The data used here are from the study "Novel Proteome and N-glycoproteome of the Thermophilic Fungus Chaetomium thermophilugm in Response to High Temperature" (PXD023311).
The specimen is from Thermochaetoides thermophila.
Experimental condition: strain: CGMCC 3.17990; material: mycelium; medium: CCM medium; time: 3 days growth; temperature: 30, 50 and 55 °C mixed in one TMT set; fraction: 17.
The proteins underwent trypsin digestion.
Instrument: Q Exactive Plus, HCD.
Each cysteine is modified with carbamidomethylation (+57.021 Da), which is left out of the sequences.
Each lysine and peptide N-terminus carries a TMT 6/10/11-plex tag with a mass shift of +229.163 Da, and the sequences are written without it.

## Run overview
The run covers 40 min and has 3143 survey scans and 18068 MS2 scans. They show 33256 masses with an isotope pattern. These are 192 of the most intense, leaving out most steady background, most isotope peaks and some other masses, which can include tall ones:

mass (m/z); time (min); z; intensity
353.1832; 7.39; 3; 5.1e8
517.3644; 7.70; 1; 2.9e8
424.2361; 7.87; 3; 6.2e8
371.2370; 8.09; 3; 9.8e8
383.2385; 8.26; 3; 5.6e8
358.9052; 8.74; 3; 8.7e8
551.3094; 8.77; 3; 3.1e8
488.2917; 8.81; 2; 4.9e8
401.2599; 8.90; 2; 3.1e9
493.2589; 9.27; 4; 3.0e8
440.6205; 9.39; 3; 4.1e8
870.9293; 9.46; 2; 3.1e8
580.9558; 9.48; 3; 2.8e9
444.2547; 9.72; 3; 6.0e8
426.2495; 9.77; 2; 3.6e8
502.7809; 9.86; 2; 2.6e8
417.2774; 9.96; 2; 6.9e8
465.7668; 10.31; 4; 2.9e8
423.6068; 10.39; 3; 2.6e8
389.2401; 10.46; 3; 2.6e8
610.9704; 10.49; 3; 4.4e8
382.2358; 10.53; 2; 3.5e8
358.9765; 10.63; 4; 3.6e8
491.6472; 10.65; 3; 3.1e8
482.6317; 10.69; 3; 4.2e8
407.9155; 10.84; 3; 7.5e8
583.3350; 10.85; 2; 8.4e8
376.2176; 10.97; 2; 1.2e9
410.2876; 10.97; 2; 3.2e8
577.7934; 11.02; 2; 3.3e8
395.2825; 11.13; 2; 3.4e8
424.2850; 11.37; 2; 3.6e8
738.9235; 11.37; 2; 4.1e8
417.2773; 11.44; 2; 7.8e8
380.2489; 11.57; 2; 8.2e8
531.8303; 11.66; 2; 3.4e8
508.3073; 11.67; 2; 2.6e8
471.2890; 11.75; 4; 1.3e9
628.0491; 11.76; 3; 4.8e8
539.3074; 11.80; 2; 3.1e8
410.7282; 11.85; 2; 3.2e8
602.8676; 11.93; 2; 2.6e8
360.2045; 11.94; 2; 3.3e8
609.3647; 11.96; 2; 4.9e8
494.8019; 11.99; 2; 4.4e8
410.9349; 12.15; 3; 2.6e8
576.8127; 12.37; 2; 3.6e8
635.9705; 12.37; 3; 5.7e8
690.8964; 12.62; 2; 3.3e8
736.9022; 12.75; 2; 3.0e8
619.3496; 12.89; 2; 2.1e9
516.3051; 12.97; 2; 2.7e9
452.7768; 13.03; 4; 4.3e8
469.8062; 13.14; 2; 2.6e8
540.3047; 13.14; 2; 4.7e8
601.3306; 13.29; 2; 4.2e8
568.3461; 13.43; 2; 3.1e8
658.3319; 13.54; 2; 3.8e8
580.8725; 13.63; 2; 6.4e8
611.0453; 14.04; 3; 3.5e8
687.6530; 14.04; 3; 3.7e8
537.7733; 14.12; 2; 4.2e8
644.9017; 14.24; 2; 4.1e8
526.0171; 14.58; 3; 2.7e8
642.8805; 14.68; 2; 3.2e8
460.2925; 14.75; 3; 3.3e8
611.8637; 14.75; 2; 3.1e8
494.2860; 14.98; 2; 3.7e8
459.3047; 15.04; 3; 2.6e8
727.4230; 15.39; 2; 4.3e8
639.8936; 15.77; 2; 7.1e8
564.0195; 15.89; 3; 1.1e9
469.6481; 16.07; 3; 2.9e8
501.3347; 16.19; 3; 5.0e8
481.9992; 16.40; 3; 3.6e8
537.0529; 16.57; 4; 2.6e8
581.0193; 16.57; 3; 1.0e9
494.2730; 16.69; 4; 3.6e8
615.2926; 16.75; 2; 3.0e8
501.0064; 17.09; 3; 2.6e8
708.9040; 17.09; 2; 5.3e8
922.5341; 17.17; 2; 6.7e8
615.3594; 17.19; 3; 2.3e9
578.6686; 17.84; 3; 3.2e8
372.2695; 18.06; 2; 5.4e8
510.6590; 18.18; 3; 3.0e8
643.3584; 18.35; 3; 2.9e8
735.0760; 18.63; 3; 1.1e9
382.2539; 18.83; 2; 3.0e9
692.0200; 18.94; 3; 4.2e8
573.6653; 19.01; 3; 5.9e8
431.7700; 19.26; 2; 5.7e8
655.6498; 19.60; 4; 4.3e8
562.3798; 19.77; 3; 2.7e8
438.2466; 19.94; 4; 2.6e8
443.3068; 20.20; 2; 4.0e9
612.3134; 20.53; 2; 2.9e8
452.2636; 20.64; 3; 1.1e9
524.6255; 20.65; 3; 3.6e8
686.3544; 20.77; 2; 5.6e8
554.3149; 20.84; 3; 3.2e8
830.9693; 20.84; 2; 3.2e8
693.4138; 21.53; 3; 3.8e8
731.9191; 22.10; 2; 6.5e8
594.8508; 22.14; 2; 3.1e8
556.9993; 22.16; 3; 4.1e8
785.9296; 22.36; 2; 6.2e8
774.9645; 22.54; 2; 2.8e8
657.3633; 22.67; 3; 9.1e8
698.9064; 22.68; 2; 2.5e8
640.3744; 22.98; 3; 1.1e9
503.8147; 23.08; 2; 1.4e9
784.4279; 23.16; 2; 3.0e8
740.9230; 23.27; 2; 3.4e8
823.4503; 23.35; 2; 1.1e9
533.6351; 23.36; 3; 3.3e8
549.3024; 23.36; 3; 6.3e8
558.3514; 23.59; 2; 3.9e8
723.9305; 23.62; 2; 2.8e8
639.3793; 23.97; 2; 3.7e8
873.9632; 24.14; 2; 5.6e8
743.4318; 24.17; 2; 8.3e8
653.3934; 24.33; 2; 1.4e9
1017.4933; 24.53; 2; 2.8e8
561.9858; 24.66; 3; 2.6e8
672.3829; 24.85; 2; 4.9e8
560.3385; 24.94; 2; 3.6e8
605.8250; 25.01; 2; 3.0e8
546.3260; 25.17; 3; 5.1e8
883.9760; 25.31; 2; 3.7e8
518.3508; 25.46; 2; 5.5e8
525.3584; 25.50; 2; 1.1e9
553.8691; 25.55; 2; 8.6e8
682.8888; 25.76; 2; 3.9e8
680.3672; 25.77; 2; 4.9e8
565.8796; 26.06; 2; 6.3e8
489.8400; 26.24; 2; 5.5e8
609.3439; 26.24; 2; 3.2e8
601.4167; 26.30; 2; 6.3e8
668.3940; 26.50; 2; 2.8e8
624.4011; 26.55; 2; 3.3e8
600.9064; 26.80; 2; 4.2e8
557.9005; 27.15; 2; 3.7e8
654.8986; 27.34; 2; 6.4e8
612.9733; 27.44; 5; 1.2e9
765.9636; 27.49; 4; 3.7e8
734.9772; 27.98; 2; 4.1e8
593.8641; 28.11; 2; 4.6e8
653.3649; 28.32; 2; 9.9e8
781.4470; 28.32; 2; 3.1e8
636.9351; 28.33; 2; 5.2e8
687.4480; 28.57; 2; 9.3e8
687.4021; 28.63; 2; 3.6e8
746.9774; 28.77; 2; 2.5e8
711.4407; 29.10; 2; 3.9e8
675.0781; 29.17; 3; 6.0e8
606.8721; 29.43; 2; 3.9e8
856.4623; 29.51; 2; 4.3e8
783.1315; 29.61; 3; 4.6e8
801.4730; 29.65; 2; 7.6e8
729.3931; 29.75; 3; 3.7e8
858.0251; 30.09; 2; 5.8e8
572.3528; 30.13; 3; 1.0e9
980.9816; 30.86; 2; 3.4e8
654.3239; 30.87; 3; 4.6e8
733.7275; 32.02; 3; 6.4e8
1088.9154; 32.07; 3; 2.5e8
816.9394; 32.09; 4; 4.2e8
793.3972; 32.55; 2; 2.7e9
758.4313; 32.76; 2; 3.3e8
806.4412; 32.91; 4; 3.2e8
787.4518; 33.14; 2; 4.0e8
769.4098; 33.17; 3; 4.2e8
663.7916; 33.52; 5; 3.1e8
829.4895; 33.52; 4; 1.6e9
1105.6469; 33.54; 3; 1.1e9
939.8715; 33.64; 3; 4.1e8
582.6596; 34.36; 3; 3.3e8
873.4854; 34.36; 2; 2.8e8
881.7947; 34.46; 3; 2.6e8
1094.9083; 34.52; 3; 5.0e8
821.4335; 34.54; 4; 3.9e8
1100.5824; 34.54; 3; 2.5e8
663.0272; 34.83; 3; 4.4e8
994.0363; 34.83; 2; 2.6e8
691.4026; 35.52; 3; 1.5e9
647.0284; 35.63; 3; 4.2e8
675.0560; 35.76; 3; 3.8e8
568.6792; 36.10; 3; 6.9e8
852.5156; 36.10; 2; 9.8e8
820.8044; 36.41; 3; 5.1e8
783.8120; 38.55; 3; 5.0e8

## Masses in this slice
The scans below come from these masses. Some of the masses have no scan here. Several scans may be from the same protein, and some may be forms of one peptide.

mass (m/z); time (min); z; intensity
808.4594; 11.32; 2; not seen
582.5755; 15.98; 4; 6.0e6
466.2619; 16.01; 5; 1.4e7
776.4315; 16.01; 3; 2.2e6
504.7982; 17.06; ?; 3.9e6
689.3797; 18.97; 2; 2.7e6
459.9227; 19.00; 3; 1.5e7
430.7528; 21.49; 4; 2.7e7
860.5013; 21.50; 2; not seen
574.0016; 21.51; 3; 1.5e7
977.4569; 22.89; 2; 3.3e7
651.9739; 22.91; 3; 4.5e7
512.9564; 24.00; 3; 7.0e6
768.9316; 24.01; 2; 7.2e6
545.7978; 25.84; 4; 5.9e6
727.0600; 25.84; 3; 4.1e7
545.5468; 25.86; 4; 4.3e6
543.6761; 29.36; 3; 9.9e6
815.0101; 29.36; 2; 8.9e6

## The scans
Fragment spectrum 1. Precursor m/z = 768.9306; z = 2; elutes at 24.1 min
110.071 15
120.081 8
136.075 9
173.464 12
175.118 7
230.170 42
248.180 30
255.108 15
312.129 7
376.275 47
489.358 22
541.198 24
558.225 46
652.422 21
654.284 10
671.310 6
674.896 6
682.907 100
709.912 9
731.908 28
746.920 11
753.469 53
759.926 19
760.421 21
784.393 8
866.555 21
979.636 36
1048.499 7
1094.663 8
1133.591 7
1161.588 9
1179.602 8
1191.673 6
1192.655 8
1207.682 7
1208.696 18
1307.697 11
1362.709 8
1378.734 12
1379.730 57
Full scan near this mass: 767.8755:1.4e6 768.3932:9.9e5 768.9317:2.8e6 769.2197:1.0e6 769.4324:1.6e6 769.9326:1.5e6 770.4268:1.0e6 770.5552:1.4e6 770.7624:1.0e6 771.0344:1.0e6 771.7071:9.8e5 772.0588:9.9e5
Best candidate: M[Oxidation]FYPTYLK
Conf.: toss-up, 45%
Protein: Putative checkpoint protein (CTHT_0003070, G0RZI4, Chaetomium thermophilum), if the peptide is right
Explained peaks:
376.28 → y1
489.36 → y2
652.42 → y3
753.47 → y4
784.39 → b4
1048.50 → b6
1161.59 → b7
1133.59 → a7
759.93 → prec-H2O++
760.42 → prec-NH3++
120.08 → imm. F
136.08 → imm. Y
230.17 → tag ion

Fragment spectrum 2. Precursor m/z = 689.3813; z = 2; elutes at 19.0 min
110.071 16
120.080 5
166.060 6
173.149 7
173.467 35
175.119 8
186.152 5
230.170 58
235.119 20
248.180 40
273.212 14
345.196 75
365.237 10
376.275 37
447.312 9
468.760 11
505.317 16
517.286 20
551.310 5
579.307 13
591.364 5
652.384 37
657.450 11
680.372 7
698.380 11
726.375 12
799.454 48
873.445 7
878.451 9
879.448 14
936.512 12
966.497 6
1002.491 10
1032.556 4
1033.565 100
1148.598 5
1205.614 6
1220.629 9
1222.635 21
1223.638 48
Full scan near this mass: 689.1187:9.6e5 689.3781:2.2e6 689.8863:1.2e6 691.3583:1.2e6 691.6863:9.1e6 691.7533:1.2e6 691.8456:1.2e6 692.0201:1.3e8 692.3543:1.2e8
Best candidate: DPHFFEK
Conf.: near certain, 99%
Protein: Carbonic anhydrase (CTHT_0017790, G0S2M7, Chaetomium thermophilum)
Explained peaks:
376.28 → y1
505.32 → y2
652.38 → y3
799.45 → y4
936.51 → y5
468.76 → y5++
1033.57 → y6
517.29 → y6++
345.20 → b1
579.31 → b3
726.38 → b4
873.45 → b5
1002.49 → b6
551.31 → a3
698.38 → a4
680.37 → prec-H2O++
235.12 → internal-PH
110.07 → imm. H
120.08 → imm. F
230.17 → tag ion

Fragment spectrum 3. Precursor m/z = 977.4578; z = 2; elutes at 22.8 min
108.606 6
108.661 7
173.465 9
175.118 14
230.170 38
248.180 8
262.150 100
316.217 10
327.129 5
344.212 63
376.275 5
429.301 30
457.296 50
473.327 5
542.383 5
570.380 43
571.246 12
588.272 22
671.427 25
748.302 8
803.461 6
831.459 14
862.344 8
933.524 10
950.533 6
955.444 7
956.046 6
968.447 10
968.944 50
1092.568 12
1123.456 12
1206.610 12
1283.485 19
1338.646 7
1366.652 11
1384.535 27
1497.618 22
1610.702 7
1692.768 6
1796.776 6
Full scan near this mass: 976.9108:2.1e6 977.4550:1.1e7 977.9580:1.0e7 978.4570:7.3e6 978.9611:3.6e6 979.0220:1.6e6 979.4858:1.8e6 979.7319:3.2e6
Best candidate: NILTCFNNCPNDSR
Conf.: near certain, 99%
Protein: GPI anchored serine-threonine rich protein (CTHT_0046300, G0S9L3, Chaetomium thermophilum)
Explained peaks:
175.12 → y1
262.15 → y2
588.27 → y5
748.30 → y6
862.34 → y7
1123.46 → y9
1283.49 → y10
1384.54 → y11
1497.62 → y12
1610.70 → y13
344.21 → b1
457.30 → b2
570.38 → b3
671.43 → b4
831.46 → b5
1092.57 → b7
1206.61 → b8
1366.65 → b9
1692.77 → b12
571.25 → y5-NH3
316.22 → a1
429.30 → a2
542.38 → a3
803.46 → a5
1338.65 → a9
968.45 → prec-H2O++
968.94 → prec-NH3++
327.13 → internal-PND
230.17 → tag ion

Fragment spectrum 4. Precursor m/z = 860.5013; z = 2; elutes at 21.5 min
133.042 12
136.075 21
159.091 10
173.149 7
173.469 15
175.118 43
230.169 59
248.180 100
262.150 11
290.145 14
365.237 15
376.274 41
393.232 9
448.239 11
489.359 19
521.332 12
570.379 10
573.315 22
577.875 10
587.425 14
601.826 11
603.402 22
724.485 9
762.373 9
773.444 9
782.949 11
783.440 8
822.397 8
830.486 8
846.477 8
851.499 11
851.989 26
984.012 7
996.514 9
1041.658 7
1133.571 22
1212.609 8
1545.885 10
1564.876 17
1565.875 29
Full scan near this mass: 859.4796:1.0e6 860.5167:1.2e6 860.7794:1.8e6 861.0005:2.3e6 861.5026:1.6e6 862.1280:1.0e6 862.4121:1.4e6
Best candidate: KHGFLIFEDR
Conf.: near certain, 99%
Protein: Orotidine 5'-phosphate decarboxylase (CTHT_0006880, G0RYJ1, Chaetomium thermophilum)
Explained peaks:
175.12 → y1
290.15 → y2
996.51 → y8
1133.57 → y9
587.43 → b1
724.49 → b2
1041.66 → b5
521.33 → b5++
577.88 → b6++
1545.89 → b9
773.44 → b9++
851.50 → prec-H2O++
851.99 → prec-NH3++
230.17 → tag ion

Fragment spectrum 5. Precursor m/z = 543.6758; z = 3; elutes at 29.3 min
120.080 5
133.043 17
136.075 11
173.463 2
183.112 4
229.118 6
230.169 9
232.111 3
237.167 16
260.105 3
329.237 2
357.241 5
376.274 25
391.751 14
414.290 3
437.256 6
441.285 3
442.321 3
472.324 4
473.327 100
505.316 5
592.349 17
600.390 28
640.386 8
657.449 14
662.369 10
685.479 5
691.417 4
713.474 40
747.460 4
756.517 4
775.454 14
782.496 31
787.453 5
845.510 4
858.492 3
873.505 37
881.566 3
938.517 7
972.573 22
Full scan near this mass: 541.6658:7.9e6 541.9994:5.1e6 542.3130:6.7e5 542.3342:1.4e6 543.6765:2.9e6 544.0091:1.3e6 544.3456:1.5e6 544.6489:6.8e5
Best candidate: VLTGICVLAPK
Conf.: near certain, 99%
Protein: threonine--tRNA ligase (CTHT_0060580, G0SF27, Chaetomium thermophilum)
Explained peaks:
376.27 → y1
473.33 → y2
237.17 → y2++
657.45 → y4
756.52 → y5
329.24 → b1
442.32 → b2
600.39 → b4
713.47 → b5
873.51 → b6
972.57 → b7
685.48 → a5
845.51 → a6
232.11 → internal-CV-CO
260.11 → internal-CV
133.04 → imm. C(cam)
230.17 → tag ion

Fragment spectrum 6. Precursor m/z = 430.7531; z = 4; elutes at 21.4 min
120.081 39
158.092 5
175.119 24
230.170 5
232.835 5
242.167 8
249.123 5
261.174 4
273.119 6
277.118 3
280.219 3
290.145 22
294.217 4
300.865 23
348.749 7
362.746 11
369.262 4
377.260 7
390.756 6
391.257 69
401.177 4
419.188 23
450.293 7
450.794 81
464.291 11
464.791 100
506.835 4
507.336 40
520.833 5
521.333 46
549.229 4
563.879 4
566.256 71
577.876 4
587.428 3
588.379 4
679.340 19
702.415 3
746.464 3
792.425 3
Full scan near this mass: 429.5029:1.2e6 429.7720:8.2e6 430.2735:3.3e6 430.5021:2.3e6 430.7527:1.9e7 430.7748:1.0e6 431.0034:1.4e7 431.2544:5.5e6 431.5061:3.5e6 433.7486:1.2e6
The same neutral mass as scan 4, in a different charge state and at about the same time. Recurring here: that scan's b1, b5++, b6++, y1 and y2.
Best candidate: KHGFLIFEDR
Conf.: near certain, 99%
Protein: Orotidine 5'-phosphate decarboxylase (CTHT_0006880, G0RYJ1, Chaetomium thermophilum)
Explained peaks:
175.12 → y1
290.15 → y2
419.19 → y3
566.26 → y4
679.34 → y5
792.43 → y6
587.43 → b1
294.22 → b1++
362.75 → b2++
242.17 → b2+++
391.26 → b3++
261.17 → b3+++
464.79 → b4++
521.33 → b5++
577.88 → b6++
158.09 → y1-NH3
273.12 → y2-NH3
401.18 → y3-H2O
549.23 → y4-NH3
249.12 → internal-FE-CO
277.12 → internal-FE
120.08 → imm. F
230.17 → tag ion

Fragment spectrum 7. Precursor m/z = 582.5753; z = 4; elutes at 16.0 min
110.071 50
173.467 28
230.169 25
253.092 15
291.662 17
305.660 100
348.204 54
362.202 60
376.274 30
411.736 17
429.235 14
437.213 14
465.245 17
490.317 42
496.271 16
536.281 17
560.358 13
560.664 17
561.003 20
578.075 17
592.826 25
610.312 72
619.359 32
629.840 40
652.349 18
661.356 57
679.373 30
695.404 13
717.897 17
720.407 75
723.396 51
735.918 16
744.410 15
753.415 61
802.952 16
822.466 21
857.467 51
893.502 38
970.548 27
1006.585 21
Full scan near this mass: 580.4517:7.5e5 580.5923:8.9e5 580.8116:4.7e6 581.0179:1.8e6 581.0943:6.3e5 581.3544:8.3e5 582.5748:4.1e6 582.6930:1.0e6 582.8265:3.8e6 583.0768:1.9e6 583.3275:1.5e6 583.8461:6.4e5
Best candidate: HENIVALHDVIHTENK
Conf.: near certain, 99%
Protein: Negative regulator of the PHO system (CTHT_0026030, G0S6A2, Chaetomium thermophilum)
Explained peaks:
376.27 → y1
490.32 → y2
619.36 → y3
720.41 → y4
857.47 → y5
429.24 → y5++
970.55 → y6
592.83 → y8++
661.36 → y9++
717.90 → y10++
753.42 → y11++
802.95 → y12++
496.27 → b2
610.31 → b3
305.66 → b3++
723.40 → b4
362.20 → b4++
822.47 → b5
411.74 → b5++
893.50 → b6
1006.59 → b7
629.84 → b9++
679.37 → b10++
735.92 → b11++
652.35 → y9-H2O++
744.41 → y11-H2O++
695.40 → a4
578.08 → prec-H2O++++
253.09 → internal-HD
437.21 → internal-ALHD
465.25 → internal-LHDV
110.07 → imm. H
230.17 → tag ion

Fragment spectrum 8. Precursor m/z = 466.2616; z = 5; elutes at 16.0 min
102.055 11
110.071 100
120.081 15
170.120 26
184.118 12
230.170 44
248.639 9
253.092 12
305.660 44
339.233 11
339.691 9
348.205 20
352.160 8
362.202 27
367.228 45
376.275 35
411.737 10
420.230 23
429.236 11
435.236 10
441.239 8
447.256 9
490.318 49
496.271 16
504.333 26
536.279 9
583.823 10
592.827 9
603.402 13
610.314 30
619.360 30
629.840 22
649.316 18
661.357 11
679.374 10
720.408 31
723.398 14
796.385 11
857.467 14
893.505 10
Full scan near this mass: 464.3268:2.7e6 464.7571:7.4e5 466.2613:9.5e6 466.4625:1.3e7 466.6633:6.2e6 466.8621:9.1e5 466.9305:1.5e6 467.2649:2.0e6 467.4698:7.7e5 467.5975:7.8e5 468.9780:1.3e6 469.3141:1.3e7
The same neutral mass as scan 7, at another charge and at about the same time. The peaks in common include that scan's y1, y2, y3, y4, y5, y5++, y8++ and y9++.
Best candidate: HENIVALHDVIHTENK
Conf.: near certain, 99%
Protein: Negative regulator of the PHO system (CTHT_0026030, G0S6A2, Chaetomium thermophilum)
Explained peaks:
376.28 → y1
490.32 → y2
619.36 → y3
720.41 → y4
857.47 → y5
429.24 → y5++
592.83 → y8++
661.36 → y9++
441.24 → y9+++
367.23 → b1
184.12 → b1++
496.27 → b2
248.64 → b2++
610.31 → b3
305.66 → b3++
723.40 → b4
362.20 → b4++
411.74 → b5++
893.51 → b6
447.26 → b6++
629.84 → b9++
420.23 → b9+++
679.37 → b10++
583.82 → y8-H2O++
339.23 → a1
253.09 → internal-HD
352.16 → internal-HDV
102.06 → imm. E
110.07 → imm. H
230.17 → tag ion

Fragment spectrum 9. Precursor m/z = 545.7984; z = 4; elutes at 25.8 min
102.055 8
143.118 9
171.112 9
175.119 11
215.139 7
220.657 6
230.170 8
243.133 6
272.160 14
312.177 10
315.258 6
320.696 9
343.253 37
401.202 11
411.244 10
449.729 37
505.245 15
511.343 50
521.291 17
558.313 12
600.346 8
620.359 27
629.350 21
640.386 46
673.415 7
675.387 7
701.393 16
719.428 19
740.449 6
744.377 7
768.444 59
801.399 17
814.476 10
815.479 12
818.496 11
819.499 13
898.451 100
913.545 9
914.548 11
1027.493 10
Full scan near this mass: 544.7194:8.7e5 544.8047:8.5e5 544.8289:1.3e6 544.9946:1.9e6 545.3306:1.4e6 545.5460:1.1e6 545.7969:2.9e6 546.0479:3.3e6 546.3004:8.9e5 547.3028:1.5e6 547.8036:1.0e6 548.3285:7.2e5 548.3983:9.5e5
Best candidate: IPAEQITGLEPGDAFVHR isolated at M+1
Conf.: near certain, 99%
Protein: Carbonic anhydrase (CTHT_0017790, G0S2M7, Chaetomium thermophilum)
Explained peaks:
175.12 → y1
312.18 → y2
411.24 → y3
558.31 → y4
629.35 → y5
744.38 → y6
801.40 → y7
401.20 → y7++
898.45 → y8
449.73 → y8++
1027.49 → y9
343.25 → b1
511.34 → b3
640.39 → b4
768.44 → b5
505.25 → y9-H2O++
315.26 → a1
740.45 → a5
143.12 → internal-GL-CO
171.11 → internal-GL
215.14 → internal-IT
243.13 → internal-LE
272.16 → internal-ITG
102.06 → imm. E
230.17 → tag ion

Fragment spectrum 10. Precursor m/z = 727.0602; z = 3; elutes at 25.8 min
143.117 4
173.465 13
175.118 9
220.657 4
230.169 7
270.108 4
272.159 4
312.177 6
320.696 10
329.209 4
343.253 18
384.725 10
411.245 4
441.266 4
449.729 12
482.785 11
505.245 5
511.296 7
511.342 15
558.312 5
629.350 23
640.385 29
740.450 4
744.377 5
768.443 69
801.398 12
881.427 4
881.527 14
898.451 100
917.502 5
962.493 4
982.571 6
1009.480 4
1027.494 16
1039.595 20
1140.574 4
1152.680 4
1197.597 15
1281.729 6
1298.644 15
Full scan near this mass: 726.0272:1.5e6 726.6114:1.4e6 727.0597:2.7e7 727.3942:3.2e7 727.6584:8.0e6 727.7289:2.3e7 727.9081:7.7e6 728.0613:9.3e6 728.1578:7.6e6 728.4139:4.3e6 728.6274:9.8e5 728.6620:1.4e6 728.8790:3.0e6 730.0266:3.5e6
Best candidate: IPAEQITGLEPGDAFVHR
Conf.: near certain, 99%
Protein: Carbonic anhydrase (CTHT_0017790, G0S2M7, Chaetomium thermophilum)
Explained peaks:
175.12 → y1
312.18 → y2
411.25 → y3
558.31 → y4
629.35 → y5
744.38 → y6
801.40 → y7
898.45 → y8
449.73 → y8++
1027.49 → y9
1140.57 → y10
1197.60 → y11
1298.64 → y12
343.25 → b1
511.34 → b3
640.39 → b4
768.44 → b5
881.53 → b6
982.57 → b7
1039.60 → b8
1152.68 → b9
1281.73 → b10
881.43 → y8-NH3
1009.48 → y9-H2O
505.25 → y9-H2O++
740.45 → a5
270.11 → internal-PGD
272.16 → internal-ITG
230.17 → tag ion

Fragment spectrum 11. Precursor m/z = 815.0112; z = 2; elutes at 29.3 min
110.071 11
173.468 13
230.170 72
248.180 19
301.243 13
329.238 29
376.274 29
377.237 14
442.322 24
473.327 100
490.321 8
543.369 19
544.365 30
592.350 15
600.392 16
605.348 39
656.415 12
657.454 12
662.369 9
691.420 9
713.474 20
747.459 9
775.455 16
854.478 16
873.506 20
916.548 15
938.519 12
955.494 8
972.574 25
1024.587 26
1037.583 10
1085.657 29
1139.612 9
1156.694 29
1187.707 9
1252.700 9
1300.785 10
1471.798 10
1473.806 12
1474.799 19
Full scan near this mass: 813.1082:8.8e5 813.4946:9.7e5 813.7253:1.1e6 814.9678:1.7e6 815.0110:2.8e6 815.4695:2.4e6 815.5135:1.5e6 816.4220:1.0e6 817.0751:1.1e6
Same neutral mass as scan 5, at another charge and at about the same time. The peaks in common include that scan's b2, b4, b5, b6, b7, y1, y2 and y4.
Best candidate: VLTGICVLAPK
Conf.: near certain, 99%
Protein: threonine--tRNA ligase (CTHT_0060580, G0SF27, Chaetomium thermophilum)
Explained peaks:
376.27 → y1
473.33 → y2
544.37 → y3
657.45 → y4
916.55 → y6
1187.71 → y9
1300.79 → y10
329.24 → b1
442.32 → b2
543.37 → b3
600.39 → b4
713.47 → b5
873.51 → b6
972.57 → b7
1085.66 → b8
1156.69 → b9
301.24 → a1
230.17 → tag ion

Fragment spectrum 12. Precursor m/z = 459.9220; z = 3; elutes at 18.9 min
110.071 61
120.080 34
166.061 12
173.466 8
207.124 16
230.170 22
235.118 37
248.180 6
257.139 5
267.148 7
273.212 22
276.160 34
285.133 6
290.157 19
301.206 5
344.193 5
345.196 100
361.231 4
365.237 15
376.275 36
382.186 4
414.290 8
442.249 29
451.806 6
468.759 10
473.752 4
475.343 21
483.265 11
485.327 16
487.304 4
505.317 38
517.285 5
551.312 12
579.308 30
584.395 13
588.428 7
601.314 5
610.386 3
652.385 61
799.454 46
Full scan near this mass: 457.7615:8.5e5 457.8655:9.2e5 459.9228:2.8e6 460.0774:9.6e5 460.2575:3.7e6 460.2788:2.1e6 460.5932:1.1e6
The same neutral mass as scan 2, at another charge and at about the same time. The peaks in common include that scan's b1, b3, y1, y2, y3, y4, y5++ and y6++.
Best candidate: DPHFFEK
Conf.: near certain, 99%
Protein: Carbonic anhydrase (CTHT_0017790, G0S2M7, Chaetomium thermophilum)
Explained peaks:
376.28 → y1
505.32 → y2
652.39 → y3
799.45 → y4
468.76 → y5++
517.29 → y6++
345.20 → b1
442.25 → b2
579.31 → b3
290.16 → b3++
487.30 → y2-H2O
551.31 → a3
207.12 → internal-PH-CO
235.12 → internal-PH
257.14 → internal-HF-CO
285.13 → internal-HF
382.19 → internal-PHF
110.07 → imm. H
120.08 → imm. F
230.17 → tag ion

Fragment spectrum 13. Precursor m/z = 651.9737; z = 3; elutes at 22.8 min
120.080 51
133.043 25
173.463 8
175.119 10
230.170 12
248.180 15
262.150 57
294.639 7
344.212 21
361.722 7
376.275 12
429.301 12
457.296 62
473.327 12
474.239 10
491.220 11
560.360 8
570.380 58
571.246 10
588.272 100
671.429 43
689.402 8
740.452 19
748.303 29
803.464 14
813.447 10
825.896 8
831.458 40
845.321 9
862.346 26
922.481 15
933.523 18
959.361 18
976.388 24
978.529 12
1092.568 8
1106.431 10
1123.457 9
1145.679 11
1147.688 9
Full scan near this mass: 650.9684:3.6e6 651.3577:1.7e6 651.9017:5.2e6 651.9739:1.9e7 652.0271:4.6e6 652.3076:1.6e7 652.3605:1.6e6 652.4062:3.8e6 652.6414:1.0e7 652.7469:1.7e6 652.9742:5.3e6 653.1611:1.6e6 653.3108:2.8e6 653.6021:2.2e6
Same neutral mass as scan 3, at another charge and at about the same time. Recurring here: scan 3's b5, b7, y1, y2, y5, y6, y7 and y9.
Best candidate: NILTCFNNCPNDSR
Conf.: near certain, 99%
Protein: GPI anchored serine-threonine rich protein (CTHT_0046300, G0S9L3, Chaetomium thermophilum)
Explained peaks:
175.12 → y1
262.15 → y2
491.22 → y4
588.27 → y5
294.64 → y5++
748.30 → y6
862.35 → y7
976.39 → y8
1123.46 → y9
344.21 → b1
457.30 → b2
570.38 → b3
671.43 → b4
831.46 → b5
978.53 → b6
1092.57 → b7
571.25 → y5-NH3
845.32 → y7-NH3
959.36 → y8-NH3
1106.43 → y9-NH3
813.45 → b5-H2O
429.30 → a2
803.46 → a5
120.08 → imm. F
133.04 → imm. C(cam)
230.17 → tag ion

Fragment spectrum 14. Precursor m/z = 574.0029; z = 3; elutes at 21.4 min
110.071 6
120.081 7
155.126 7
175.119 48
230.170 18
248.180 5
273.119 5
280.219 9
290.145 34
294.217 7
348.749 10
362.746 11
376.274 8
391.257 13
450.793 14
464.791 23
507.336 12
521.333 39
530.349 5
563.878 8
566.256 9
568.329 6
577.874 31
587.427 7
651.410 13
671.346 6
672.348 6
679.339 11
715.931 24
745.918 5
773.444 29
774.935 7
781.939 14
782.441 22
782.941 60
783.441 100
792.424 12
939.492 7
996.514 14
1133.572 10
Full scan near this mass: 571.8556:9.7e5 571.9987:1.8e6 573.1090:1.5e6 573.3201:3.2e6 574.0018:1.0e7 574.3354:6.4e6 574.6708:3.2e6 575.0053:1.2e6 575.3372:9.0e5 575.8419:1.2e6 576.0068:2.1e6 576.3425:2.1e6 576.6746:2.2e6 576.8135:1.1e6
The same neutral mass as scan 4, at another charge and at about the same time. Shared peaks include that scan's b1, b5++, b6++, b9++, y1, y2, y8 and y9.
Best candidate: KHGFLIFEDR
Conf.: near certain, 99%
Protein: Orotidine 5'-phosphate decarboxylase (CTHT_0006880, G0RYJ1, Chaetomium thermophilum)
Explained peaks:
175.12 → y1
290.15 → y2
566.26 → y4
679.34 → y5
792.42 → y6
939.49 → y7
996.51 → y8
1133.57 → y9
587.43 → b1
294.22 → b1++
362.75 → b2++
391.26 → b3++
464.79 → b4++
521.33 → b5++
577.87 → b6++
651.41 → b7++
715.93 → b8++
773.44 → b9++
273.12 → y2-NH3
568.33 → prec-NH3+++
110.07 → imm. H
120.08 → imm. F
230.17 → tag ion

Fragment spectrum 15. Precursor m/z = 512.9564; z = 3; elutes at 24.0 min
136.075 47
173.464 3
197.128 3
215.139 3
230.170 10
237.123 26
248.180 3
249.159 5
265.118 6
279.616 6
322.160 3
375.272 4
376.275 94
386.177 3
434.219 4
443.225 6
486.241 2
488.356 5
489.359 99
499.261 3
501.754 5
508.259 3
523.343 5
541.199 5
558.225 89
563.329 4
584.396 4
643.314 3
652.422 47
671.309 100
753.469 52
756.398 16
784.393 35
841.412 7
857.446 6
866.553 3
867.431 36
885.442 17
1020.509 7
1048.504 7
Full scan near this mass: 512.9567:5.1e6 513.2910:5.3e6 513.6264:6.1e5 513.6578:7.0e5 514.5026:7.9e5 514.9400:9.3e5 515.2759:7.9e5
Best candidate: M[Oxidation]FYPTYLK
Conf.: long shot, 30%
Protein: Putative checkpoint protein (CTHT_0003070, G0RZI4, Chaetomium thermophilum), if the peptide is right
Explained peaks:
376.28 → y1
489.36 → y2
652.42 → y3
753.47 → y4
784.39 → b4
885.44 → b5
1048.50 → b6
867.43 → b5-H2O
756.40 → a4
857.45 → a5
1020.51 → a6
237.12 → internal-TY-CO
265.12 → internal-TY
136.08 → imm. Y
230.17 → tag ion

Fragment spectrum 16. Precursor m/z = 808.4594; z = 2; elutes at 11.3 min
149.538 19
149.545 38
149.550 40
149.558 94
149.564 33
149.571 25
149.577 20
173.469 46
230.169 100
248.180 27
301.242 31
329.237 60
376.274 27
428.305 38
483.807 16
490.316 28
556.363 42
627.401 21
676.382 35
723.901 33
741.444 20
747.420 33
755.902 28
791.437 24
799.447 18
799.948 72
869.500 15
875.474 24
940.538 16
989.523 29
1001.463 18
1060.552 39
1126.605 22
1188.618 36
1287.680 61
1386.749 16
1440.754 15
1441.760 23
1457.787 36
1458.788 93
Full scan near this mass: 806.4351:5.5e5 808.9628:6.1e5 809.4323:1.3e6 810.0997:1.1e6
Best candidate: VVQANQAGENK
Conf.: near certain, 99%
Protein: Large ribosomal subunit protein mL67 (CTHT_0022730, G0S4G5, Chaetomium thermophilum)
Explained peaks:
376.27 → y1
490.32 → y2
676.38 → y4
747.42 → y5
875.47 → y6
989.52 → y7
1060.55 → y8
1188.62 → y9
1287.68 → y10
329.24 → b1
428.31 → b2
556.36 → b3
627.40 → b4
741.44 → b5
869.50 → b6
940.54 → b7
1126.61 → b9
301.24 → a1
799.45 → prec-H2O++
799.95 → prec-NH3++
230.17 → tag ion

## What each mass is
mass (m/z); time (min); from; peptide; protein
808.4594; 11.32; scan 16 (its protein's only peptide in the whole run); VVQANQAGENK; Large ribosomal subunit protein mL67 (G0S4G5) (rests on one peptide)
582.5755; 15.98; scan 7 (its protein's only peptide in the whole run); HENIVALHDVIHTENK; Negative regulator of the PHO system (G0S6A2) (rests on one peptide)
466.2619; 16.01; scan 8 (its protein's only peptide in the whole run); HENIVALHDVIHTENK; Negative regulator of the PHO system (G0S6A2) (rests on one peptide)
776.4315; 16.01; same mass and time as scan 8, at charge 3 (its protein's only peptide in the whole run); HENIVALHDVIHTENK; Negative regulator of the PHO system (G0S6A2) (rests on one peptide)
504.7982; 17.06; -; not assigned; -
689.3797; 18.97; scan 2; DPHFFEK; Carbonic anhydrase (G0S2M7)
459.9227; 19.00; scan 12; DPHFFEK; Carbonic anhydrase (G0S2M7)
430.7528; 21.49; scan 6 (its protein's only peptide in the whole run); KHGFLIFEDR; Orotidine 5'-phosphate decarboxylase (G0RYJ1) (rests on one peptide)
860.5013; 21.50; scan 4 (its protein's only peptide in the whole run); KHGFLIFEDR; Orotidine 5'-phosphate decarboxylase (G0RYJ1) (rests on one peptide)
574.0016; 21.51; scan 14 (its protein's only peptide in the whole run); KHGFLIFEDR; Orotidine 5'-phosphate decarboxylase (G0RYJ1) (rests on one peptide)
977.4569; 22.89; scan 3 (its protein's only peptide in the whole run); NILTCFNNCPNDSR; GPI anchored serine-threonine rich protein (G0S9L3) (rests on one peptide)
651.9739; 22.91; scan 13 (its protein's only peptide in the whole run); NILTCFNNCPNDSR; GPI anchored serine-threonine rich protein (G0S9L3) (rests on one peptide)
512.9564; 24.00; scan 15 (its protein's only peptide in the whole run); M[Oxidation]FYPTYLK (only a guess); Putative checkpoint protein (G0RZI4), if the peptide is right (rests on one peptide)
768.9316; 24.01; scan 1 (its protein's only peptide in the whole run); M[Oxidation]FYPTYLK (only a guess); Putative checkpoint protein (G0RZI4), if the peptide is right (rests on one peptide)
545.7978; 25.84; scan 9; IPAEQITGLEPGDAFVHR isolated at M+1; Carbonic anhydrase (G0S2M7)
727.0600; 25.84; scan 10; IPAEQITGLEPGDAFVHR; Carbonic anhydrase (G0S2M7)
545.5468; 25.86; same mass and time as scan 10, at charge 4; IPAEQITGLEPGDAFVHR; Carbonic anhydrase (G0S2M7)
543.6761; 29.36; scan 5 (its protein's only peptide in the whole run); VLTGICVLAPK; threonine--tRNA ligase (G0SF27) (rests on one peptide)
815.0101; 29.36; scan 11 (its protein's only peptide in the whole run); VLTGICVLAPK; threonine--tRNA ligase (G0SF27) (rests on one peptide)

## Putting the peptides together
- Scans 2, 9, 10 and 12: 2 peptides of Carbonic anhydrase (CTHT_0017790, G0S2M7, Chaetomium thermophilum). These scans cover residues 32-38 and 57-74 of its 222 residues.